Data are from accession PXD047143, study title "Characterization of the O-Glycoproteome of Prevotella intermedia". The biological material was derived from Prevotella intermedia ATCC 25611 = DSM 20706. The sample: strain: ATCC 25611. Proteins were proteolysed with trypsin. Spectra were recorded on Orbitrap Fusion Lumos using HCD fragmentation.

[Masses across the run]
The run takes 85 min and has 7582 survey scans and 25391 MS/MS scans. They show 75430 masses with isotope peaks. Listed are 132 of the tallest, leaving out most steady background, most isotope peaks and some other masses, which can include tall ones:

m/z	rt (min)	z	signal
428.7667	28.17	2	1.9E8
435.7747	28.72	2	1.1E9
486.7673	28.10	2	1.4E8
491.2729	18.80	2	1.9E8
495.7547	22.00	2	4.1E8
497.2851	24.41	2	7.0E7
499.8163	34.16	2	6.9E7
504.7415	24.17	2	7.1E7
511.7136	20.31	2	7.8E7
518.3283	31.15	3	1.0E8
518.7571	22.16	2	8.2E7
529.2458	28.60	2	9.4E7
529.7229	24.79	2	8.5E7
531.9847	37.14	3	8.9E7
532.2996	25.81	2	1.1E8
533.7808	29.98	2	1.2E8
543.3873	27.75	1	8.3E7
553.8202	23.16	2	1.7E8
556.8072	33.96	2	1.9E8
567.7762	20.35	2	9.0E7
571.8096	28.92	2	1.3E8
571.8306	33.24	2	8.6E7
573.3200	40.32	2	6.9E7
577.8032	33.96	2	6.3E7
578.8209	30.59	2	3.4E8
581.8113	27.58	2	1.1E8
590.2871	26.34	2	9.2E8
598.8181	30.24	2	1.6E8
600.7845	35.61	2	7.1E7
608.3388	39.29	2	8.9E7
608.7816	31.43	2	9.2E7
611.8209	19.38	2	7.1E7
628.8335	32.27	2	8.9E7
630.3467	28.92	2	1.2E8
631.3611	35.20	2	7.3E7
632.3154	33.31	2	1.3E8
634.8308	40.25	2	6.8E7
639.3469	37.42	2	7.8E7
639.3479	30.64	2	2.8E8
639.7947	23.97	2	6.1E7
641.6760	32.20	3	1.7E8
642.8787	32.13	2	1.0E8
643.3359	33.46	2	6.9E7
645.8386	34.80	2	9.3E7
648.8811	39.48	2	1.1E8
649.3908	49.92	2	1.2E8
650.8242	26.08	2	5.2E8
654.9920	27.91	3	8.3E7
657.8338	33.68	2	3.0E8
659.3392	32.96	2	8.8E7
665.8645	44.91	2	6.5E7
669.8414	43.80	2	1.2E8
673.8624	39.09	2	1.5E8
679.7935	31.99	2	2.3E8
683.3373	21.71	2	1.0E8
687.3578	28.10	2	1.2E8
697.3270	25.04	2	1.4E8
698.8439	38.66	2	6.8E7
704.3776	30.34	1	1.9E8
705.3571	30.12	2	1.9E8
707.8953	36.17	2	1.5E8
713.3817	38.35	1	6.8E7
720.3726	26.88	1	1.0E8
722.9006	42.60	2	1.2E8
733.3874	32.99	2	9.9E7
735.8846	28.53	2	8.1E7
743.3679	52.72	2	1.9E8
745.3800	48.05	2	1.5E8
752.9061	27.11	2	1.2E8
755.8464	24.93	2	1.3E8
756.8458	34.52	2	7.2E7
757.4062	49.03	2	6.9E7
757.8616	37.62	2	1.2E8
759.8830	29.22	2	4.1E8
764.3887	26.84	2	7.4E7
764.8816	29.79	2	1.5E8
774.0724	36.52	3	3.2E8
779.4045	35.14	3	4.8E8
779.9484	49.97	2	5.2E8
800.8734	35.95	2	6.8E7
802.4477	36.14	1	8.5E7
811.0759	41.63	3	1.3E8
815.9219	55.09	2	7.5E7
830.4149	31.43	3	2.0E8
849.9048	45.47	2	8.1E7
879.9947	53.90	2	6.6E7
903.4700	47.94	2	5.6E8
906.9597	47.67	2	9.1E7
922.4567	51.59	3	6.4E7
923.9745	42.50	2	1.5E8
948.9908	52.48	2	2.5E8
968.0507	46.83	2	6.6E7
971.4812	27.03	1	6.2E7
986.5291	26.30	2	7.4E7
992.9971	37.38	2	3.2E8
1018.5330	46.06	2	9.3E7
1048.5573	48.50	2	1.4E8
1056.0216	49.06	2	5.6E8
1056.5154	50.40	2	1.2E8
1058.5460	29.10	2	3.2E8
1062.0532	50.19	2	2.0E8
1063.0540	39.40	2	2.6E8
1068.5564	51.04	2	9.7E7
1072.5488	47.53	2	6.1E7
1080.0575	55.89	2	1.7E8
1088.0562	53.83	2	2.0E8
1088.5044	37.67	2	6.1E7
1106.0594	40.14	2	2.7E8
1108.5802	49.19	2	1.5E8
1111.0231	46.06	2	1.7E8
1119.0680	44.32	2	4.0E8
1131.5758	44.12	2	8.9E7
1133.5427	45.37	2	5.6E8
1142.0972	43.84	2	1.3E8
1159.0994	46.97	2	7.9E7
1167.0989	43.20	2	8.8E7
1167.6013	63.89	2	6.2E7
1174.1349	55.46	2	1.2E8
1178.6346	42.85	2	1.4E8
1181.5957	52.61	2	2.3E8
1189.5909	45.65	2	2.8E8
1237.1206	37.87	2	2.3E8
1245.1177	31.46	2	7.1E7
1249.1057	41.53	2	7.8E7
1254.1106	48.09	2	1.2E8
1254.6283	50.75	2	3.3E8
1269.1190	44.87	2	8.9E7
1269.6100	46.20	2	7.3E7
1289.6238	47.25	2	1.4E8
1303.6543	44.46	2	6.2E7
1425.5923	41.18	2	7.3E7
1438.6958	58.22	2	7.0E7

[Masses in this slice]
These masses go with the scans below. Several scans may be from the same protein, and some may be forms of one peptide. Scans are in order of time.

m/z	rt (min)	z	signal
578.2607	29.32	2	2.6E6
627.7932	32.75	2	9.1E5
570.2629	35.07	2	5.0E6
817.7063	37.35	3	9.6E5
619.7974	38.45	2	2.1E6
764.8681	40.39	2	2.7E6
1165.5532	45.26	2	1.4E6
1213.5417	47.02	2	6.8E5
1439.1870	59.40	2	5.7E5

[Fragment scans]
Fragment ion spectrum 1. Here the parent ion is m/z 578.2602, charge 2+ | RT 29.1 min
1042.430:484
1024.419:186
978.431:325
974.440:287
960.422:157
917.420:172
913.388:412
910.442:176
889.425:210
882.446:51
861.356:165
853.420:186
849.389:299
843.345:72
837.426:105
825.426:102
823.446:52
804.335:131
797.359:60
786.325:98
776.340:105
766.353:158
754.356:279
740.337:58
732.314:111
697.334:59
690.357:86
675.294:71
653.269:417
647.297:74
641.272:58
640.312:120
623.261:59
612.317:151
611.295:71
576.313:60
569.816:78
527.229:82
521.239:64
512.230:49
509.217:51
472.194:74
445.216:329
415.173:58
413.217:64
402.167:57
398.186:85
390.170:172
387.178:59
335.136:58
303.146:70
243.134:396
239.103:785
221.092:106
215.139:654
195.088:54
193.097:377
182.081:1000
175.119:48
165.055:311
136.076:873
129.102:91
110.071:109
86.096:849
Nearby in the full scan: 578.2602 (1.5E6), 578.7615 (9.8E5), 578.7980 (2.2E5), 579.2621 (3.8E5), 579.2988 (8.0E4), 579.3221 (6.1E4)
Proposed sequence: IEM(ox)LHGGYGY [confident]
Source protein: M20/M25/M40 family peptidase (PIOMA14_I_1925, A0A0T7AN73)
Explained peaks: 182.081 y1, 239.103 y2, 402.167 y3, 653.269 y6, 766.353 y7, 913.388 y8, 1042.430 y9, 243.134 b2, 390.170 b3, 640.312 b5, 697.334 b6, 754.356 b7, 917.420 b8, 974.440 b9, 221.092 y2-H2O, 849.389 y8-CH4SO, 978.431 y9-CH4SO, 1024.419 y9-H2O, 576.313 b5-CH4SO, 690.357 b7-CH4SO, 853.420 b8-CH4SO, 910.442 b9-CH4SO, 215.139 a2, 612.317 a5, 889.425 a8, 195.088 internal-HG, 335.136 internal-GGYG, 398.186 internal-M(ox)LH, 415.173 internal-HGGY, 527.229 internal-EM(ox)LH, 86.096 imm. L/I, 110.071 imm. H, 136.076 imm. Y

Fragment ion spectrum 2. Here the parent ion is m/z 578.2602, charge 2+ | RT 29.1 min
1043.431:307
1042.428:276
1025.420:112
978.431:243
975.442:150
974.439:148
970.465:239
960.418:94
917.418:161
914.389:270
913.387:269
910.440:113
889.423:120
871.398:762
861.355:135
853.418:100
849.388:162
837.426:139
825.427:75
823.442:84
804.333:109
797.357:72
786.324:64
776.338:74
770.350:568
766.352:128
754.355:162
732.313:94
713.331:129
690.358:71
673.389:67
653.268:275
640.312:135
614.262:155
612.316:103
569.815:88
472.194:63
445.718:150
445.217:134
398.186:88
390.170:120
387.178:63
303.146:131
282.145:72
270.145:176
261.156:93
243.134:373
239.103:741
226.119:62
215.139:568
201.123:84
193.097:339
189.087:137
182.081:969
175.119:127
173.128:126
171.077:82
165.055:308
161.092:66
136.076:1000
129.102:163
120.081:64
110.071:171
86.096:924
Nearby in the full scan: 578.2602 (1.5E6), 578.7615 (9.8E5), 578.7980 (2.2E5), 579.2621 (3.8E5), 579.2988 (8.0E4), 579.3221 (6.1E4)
Same precursor as scan 1 and at about the same time. Shared peaks include scan 1's b8, b9, y1, y2, y6, y7, y8 and y9.
Proposed sequence: IEM(ox)LHGGYGY [confident]
Source protein: M20/M25/M40 family peptidase (PIOMA14_I_1925, A0A0T7AN73)
Explained peaks: 182.081 y1, 239.103 y2, 653.268 y6, 766.352 y7, 913.387 y8, 1042.428 y9, 243.134 b2, 390.170 b3, 640.312 b5, 754.355 b7, 917.418 b8, 974.439 b9, 849.388 y8-CH4SO, 978.431 y9-CH4SO, 690.358 b7-CH4SO, 853.418 b8-CH4SO, 910.440 b9-CH4SO, 215.139 a2, 612.316 a5, 889.423 a8, 398.186 internal-M(ox)LH, 86.096 imm. L/I, 110.071 imm. H, 136.076 imm. Y, 914.389 y8 M+1, 975.442 b9 M+1, 1043.431 y9 M+1

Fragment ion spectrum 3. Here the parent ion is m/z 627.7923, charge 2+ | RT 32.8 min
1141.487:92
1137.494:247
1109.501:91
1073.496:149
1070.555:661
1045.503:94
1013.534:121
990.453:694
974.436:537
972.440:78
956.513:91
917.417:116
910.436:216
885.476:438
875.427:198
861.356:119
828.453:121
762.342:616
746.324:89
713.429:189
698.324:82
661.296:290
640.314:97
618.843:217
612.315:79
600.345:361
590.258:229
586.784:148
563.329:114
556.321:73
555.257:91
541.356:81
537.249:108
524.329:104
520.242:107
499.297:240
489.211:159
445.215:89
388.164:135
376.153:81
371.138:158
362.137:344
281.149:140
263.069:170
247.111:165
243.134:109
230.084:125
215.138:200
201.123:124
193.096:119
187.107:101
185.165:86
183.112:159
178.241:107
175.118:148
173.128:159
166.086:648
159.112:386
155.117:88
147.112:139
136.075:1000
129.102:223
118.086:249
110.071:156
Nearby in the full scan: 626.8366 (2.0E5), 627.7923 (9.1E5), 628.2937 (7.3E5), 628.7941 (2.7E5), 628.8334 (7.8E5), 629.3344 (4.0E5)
Relative to scan 1, this peptide measures about 99.06 Da heavier. Shared peaks include scan 1's b2, b5, b8 and b9. Moved by the same mass: scan 1's y1 to 281.149 (y2 here), y9 to 1141.487 (y10 here).
Proposed sequence: IEM(ox)LHGGYGYV [fairly confident]
Source protein: M20/M25/M40 family peptidase (PIOMA14_I_1925, A0A0T7AN73)
Explained peaks: 118.086 y1, 281.149 y2, 1141.487 y10, 243.134 b2, 640.314 b5, 917.417 b8, 974.436 b9, 1137.494 b10, 910.436 b9-CH4SO, 1073.496 b10-CH4SO, 215.138 a2, 612.315 a5, 1109.501 a10, 110.071 imm. H, 136.075 imm. Y

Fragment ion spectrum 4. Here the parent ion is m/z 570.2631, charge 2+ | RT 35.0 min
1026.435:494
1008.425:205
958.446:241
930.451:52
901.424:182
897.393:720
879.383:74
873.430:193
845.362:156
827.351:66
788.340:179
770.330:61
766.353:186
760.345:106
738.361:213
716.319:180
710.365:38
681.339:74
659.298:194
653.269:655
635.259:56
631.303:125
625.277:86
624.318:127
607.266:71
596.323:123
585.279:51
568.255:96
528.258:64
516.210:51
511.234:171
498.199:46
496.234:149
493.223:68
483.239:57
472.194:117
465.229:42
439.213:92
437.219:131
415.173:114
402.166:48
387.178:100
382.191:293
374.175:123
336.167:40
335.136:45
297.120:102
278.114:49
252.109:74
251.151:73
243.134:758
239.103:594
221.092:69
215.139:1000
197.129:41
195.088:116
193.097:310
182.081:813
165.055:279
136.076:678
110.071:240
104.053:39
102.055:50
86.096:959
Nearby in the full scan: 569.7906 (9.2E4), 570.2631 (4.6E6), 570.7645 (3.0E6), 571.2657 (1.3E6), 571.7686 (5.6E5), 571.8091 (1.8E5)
Compared with scan 1, the neutral mass is about 15.99 Da lighter. The peaks in common include scan 1's b2, y1, y2, y3, y6 and y7. Moved by the same mass: that scan's b3 to 374.175, b5 to 624.318, b6 to 681.339, b7 to 738.361, b8 to 901.424.
Proposed sequence: IEMLHGGYGY [confident]
Source protein: M20/M25/M40 family peptidase (PIOMA14_I_1925, A0A0T7AN73)
Explained peaks: 182.081 y1, 239.103 y2, 402.166 y3, 516.210 y5, 653.269 y6, 766.353 y7, 897.393 y8, 1026.435 y9, 243.134 b2, 374.175 b3, 624.318 b5, 681.339 b6, 738.361 b7, 901.424 b8, 958.446 b9, 221.092 y2-H2O, 1008.425 y9-H2O, 215.139 a2, 596.323 a5, 710.365 a7, 873.430 a8, 930.451 a9, 195.088 internal-HG, 251.151 internal-LH, 252.109 internal-HGG, 278.114 internal-GGY, 335.136 internal-GGYG, 382.191 internal-MLH, 415.173 internal-HGGY, 439.213 internal-MLHG, 511.234 internal-EMLH, 86.096 imm. L/I, 102.055 imm. E, 104.053 imm. M, 110.071 imm. H, 136.076 imm. Y

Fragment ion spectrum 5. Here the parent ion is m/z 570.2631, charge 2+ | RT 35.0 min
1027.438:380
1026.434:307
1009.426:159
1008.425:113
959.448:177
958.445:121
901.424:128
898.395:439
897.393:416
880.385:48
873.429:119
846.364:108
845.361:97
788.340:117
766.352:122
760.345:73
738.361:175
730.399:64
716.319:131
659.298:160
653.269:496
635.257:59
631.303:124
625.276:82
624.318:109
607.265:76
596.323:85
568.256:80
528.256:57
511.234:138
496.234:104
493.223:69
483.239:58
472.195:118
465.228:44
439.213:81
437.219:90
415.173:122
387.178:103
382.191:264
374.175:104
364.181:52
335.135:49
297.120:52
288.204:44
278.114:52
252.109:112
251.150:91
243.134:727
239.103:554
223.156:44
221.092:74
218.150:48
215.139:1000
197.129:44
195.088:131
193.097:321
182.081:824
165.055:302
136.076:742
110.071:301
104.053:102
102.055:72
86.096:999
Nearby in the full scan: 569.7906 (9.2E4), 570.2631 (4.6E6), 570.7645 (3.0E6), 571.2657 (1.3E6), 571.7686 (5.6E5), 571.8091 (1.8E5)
Same precursor as scan 4 and at about the same time. Shared peaks include scan 4's b8, b9, y1, y2, y6, y7, y8 and y9.
Proposed sequence: IEMLHGGYGY [confident]
Source protein: M20/M25/M40 family peptidase (PIOMA14_I_1925, A0A0T7AN73)
Explained peaks: 182.081 y1, 239.103 y2, 653.269 y6, 766.352 y7, 897.393 y8, 1026.434 y9, 243.134 b2, 374.175 b3, 624.318 b5, 738.361 b7, 901.424 b8, 958.445 b9, 221.092 y2-H2O, 1008.425 y9-H2O, 215.139 a2, 596.323 a5, 873.429 a8, 195.088 internal-HG, 223.156 internal-LH-CO, 251.150 internal-LH, 252.109 internal-HGG, 278.114 internal-GGY, 335.135 internal-GGYG, 382.191 internal-MLH, 415.173 internal-HGGY, 439.213 internal-MLHG, 511.234 internal-EMLH, 86.096 imm. L/I, 102.055 imm. E, 104.053 imm. M, 110.071 imm. H, 136.076 imm. Y, 898.395 y8 M+1, 1027.438 y9 M+1

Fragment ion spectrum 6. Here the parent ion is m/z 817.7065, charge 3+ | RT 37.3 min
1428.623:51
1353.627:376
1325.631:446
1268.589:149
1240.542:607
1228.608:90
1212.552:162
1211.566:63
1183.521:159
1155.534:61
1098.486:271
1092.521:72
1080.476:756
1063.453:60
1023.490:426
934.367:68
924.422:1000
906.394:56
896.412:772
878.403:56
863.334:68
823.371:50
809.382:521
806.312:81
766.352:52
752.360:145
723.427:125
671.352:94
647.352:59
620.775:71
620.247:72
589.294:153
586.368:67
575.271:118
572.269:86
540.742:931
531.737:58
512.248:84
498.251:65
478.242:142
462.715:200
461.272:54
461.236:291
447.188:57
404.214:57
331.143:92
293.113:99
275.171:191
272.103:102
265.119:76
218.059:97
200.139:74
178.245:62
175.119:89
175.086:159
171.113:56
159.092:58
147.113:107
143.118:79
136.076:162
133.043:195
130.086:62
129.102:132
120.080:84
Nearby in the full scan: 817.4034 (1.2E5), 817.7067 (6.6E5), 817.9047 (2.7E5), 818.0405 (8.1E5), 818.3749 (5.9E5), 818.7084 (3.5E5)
Proposed sequence: TGYRPSFDVC(cam)GLW(ox)SGYQGEGAK [fairly confident]
Source protein: M20/M25/M40 family peptidase (PIOMA14_I_1925, A0A0T7AN73)
Explained peaks: 147.113 y1, 275.171 y3, 404.214 y4, 461.236 y5, 589.294 y6, 752.360 y7, 896.412 y9, 1098.486 y10, 1211.566 y11, 1268.589 y12, 1428.623 y13, 478.242 b4, 924.422 b8, 462.715 b8++, 1023.490 b9, 512.248 b9++, 1183.521 b10, 1240.542 b11, 620.775 b11++, 1353.627 b12, 129.102 y1-H2O, 130.086 y1-NH3, 200.139 y2-H2O, 572.269 y6-NH3, 878.403 y9-H2O, 1080.476 y10-H2O, 540.742 y10-H2O++, 1155.534 a10, 1212.552 a11, 1325.631 a12, 143.118 internal-GL-CO, 171.113 internal-GL, 218.059 internal-C(cam)G, 331.143 internal-C(cam)GL, 447.188 internal-PSFD, 120.080 imm. F, 133.043 imm. C(cam), 136.076 imm. Y, 159.092 imm. W

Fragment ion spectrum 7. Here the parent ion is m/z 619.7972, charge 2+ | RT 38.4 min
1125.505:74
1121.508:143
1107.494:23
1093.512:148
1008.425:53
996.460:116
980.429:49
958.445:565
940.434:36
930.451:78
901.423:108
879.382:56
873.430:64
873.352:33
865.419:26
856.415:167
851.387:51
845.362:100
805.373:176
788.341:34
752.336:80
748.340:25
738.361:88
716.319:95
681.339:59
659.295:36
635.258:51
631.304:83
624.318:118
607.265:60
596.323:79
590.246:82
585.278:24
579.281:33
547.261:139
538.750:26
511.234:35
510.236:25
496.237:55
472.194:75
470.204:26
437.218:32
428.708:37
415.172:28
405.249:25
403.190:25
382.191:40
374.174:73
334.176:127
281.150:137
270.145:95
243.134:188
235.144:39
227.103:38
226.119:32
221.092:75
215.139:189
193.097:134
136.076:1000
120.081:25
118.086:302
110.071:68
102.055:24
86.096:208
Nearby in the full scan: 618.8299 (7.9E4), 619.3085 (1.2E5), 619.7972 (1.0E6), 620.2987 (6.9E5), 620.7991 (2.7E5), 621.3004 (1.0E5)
Relative to scan 3, the neutral mass is about 15.99 Da lighter. Recurring here: that scan's b2, y1 and y2. Shifted by that mass: scan 3's b5 to 624.318, b8 to 901.423, b9 to 958.445, b10 to 1121.508, y10 to 1125.505.
Proposed sequence: IEMLHGGYGYV [confident]
Source protein: M20/M25/M40 family peptidase (PIOMA14_I_1925, A0A0T7AN73)
Explained peaks: 118.086 y1, 281.150 y2, 752.336 y7, 865.419 y8, 996.460 y9, 1125.505 y10, 243.134 b2, 374.174 b3, 624.318 b5, 681.339 b6, 738.361 b7, 901.423 b8, 958.445 b9, 1121.508 b10, 1107.494 y10-H2O, 940.434 b9-H2O, 215.139 a2, 596.323 a5, 873.430 a8, 930.451 a9, 1093.512 a10, 193.097 internal-GY-CO, 221.092 internal-GY, 382.191 internal-MLH, 415.172 internal-HGGY, 511.234 internal-EMLH, 86.096 imm. L/I, 102.055 imm. E, 110.071 imm. H, 136.076 imm. Y

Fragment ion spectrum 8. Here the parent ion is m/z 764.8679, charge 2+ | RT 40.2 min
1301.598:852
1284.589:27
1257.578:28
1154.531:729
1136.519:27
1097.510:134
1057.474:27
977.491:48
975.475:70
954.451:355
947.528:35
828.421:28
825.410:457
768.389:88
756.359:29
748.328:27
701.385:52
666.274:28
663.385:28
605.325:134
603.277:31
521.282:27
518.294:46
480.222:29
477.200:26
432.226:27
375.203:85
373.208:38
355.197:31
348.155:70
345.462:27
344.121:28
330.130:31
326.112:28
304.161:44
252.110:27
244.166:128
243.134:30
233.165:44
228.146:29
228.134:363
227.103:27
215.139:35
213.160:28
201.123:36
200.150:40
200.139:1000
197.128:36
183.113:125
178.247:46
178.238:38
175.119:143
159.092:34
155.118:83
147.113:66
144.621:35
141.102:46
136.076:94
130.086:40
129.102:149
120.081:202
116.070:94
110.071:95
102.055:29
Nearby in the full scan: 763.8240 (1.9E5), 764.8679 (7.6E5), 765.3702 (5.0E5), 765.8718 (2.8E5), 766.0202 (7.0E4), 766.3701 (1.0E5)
Proposed sequence: NIFGE(me)EGYSTIER [fairly confident]
Source protein: M20/M25/M40 family peptidase (PIOMA14_I_1925, A0A0T7AN73)
Explained peaks: 175.119 y1, 304.161 y2, 518.294 y4, 605.325 y5, 768.389 y6, 825.410 y7, 954.451 y8, 1097.510 y9, 1154.531 y10, 1301.598 y11, 228.134 b2, 375.203 b3, 432.226 b4, 1136.519 y10-H2O, 200.139 a2, 756.359 prec-NH3++, 197.128 internal-TI-H2O, 215.139 internal-TI, 243.134 internal-IE, 330.130 internal-GE(me)E, 348.155 internal-FGE(me), 477.200 internal-FGE(me)E, 102.055 imm. E, 120.081 imm. F, 136.076 imm. Y

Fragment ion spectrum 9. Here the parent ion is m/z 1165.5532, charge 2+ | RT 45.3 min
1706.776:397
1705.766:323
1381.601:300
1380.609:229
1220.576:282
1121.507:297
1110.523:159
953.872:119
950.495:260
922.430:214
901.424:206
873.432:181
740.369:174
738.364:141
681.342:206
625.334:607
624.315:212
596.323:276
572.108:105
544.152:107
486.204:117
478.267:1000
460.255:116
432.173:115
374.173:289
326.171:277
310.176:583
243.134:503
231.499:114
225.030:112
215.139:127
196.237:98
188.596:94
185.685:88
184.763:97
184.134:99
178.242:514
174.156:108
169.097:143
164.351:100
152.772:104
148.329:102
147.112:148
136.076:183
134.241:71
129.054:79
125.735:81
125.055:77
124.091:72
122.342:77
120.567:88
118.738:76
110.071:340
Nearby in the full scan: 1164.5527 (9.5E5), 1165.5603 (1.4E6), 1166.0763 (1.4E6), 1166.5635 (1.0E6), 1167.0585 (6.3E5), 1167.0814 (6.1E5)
Against scan 7, this peptide measures about 1091.51 Da heavier. The peaks in common include that scan's b2, b3, b5, b6, b7, b8 and b10.
Proposed sequence: IEMLHGGYGYVC(cam)PIDFPAYK [confident]
Source protein: M20/M25/M40 family peptidase (PIOMA14_I_1925, A0A0T7AN73)
Explained peaks: 147.112 y1, 310.176 y2, 478.267 y4, 625.334 y5, 740.369 y6, 950.495 y8, 1110.523 y9, 1706.776 y15, 922.430 y16++, 243.134 b2, 374.173 b3, 624.315 b5, 681.342 b6, 738.364 b7, 901.424 b8, 1121.507 b10, 1220.576 b11, 1380.609 b12, 1705.766 b15, 460.255 y4-H2O, 215.139 a2, 596.323 a5, 873.432 a8, 169.097 internal-PA, 326.171 internal-PID, 486.204 internal-C(cam)PID, 110.071 imm. H, 136.076 imm. Y, 1381.601 b12 M+1

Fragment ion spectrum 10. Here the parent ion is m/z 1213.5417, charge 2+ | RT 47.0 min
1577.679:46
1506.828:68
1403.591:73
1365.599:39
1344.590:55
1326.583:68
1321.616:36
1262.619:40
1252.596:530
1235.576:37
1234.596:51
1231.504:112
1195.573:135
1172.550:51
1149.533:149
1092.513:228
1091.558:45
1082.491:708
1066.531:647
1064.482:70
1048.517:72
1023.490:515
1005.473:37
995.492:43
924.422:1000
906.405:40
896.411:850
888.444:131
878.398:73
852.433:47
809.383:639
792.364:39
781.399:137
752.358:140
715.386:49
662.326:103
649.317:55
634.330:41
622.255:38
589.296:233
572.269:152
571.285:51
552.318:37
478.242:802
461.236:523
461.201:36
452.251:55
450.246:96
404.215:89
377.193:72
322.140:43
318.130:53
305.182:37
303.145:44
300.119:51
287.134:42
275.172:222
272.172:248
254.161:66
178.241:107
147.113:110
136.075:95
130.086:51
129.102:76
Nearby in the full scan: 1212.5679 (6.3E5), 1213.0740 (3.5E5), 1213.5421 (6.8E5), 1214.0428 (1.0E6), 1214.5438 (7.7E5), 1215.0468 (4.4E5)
Compared with scan 6, this peptide measures about 25.03 Da lighter. Recurring here: that scan's b9, y1, y3, y4, y5, y6, y7 and y9. Moved by the same mass: scan 6's y13 to 1403.591.
Proposed sequence: TGYRPSFDVC(triox)GLWSGYQGEGAK [fairly confident]
Source protein: M20/M25/M40 family peptidase (PIOMA14_I_1925, A0A0T7AN73)
Explained peaks: 147.113 y1, 275.172 y3, 404.215 y4, 461.236 y5, 589.296 y6, 752.358 y7, 896.411 y9, 1082.491 y10, 1195.573 y11, 1252.596 y12, 1403.591 y13, 322.140 b3, 478.242 b4, 662.326 b6, 924.422 b8, 1023.490 b9, 1231.504 b11, 1344.590 b12, 129.102 y1-H2O, 130.086 y1-NH3, 571.285 y6-H2O, 572.269 y6-NH3, 878.398 y9-H2O, 1064.482 y10-H2O, 1234.596 y12-H2O, 1235.576 y12-NH3, 792.364 b7-NH3, 906.405 b8-H2O, 1005.473 b9-H2O, 1326.583 b12-H2O, 450.246 a4, 634.330 a6, 995.492 a9, 254.161 internal-RP, 377.193 internal-GYR, 136.075 imm. Y

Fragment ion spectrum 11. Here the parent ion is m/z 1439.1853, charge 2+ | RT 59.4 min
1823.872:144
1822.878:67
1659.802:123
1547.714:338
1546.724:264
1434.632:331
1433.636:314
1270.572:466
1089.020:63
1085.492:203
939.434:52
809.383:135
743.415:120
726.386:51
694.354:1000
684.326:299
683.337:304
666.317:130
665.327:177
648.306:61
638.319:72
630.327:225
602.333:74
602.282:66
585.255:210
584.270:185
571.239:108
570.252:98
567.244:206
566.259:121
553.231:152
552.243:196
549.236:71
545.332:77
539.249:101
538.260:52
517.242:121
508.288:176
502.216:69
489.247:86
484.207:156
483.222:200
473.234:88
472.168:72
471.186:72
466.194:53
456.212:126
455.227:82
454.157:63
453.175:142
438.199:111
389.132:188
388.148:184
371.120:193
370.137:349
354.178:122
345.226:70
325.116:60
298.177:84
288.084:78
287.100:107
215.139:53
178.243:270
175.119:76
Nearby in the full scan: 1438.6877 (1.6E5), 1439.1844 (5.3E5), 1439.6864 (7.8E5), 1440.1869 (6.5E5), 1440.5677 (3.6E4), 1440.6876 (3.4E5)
Proposed sequence: N(deam)GNTITVPAGQYILYGEFEDGEYGIR [tentative]; else NGN(deam)TITVPAGQYILYGEFEDGEYGIR [tentative]
Source protein: a variant or close relative of Lipocalin-like domain-containing protein (CLI71_10670, A0A2A6EC39)
Explained peaks, taking the likeliest candidate: 175.119 y1, 345.226 y3, 508.288 y4, 694.354 y6, 809.383 y7, 1085.492 y9, 1434.632 y12, 1547.714 y13, 1823.872 y15, 1089.020 y19++, 287.100 b3, 388.148 b4, 602.282 b6, 370.137 b4-H2O, 371.120 b4-NH3, 483.222 b5-H2O, 484.207 b5-NH3, 584.270 b6-H2O, 585.255 b6-NH3, 683.337 b7-H2O, 684.326 b7-NH3, 215.139 internal-TI, 298.177 internal-TVP, 354.178 internal-PAGQ, 517.242 internal-PAGQY, 630.327 internal-PAGQYI

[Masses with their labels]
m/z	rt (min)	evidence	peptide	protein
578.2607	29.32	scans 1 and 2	IEM(ox)LHGGYGY	M20/M25/M40 family peptidase (A0A0T7AN73)
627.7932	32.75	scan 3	IEM(ox)LHGGYGYV	M20/M25/M40 family peptidase (A0A0T7AN73)
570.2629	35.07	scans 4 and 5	IEMLHGGYGY	M20/M25/M40 family peptidase (A0A0T7AN73)
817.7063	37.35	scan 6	TGYRPSFDVC(cam)GLW(ox)SGYQGEGAK	M20/M25/M40 family peptidase (A0A0T7AN73)
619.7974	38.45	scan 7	IEMLHGGYGYV	M20/M25/M40 family peptidase (A0A0T7AN73)
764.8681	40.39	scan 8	NIFGE(me)EGYSTIER	M20/M25/M40 family peptidase (A0A0T7AN73)
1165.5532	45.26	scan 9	IEMLHGGYGYVC(cam)PIDFPAYK	M20/M25/M40 family peptidase (A0A0T7AN73)
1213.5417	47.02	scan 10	TGYRPSFDVC(triox)GLWSGYQGEGAK	M20/M25/M40 family peptidase (A0A0T7AN73)
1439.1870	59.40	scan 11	N(deam)GNTITVPAGQYILYGEFEDGEYGIR (site uncertain)	a variant or close relative of Lipocalin-like domain-containing protein (A0A2A6EC39)

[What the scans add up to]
- Scans 1, 2, 3, 4, 5, 6, 7, 8, 9 and 10: 5 peptides of M20/M25/M40 family peptidase (PIOMA14_I_1925, A0A0T7AN73). These scans cover residues 279-313 and 357-376 of its 455 residues.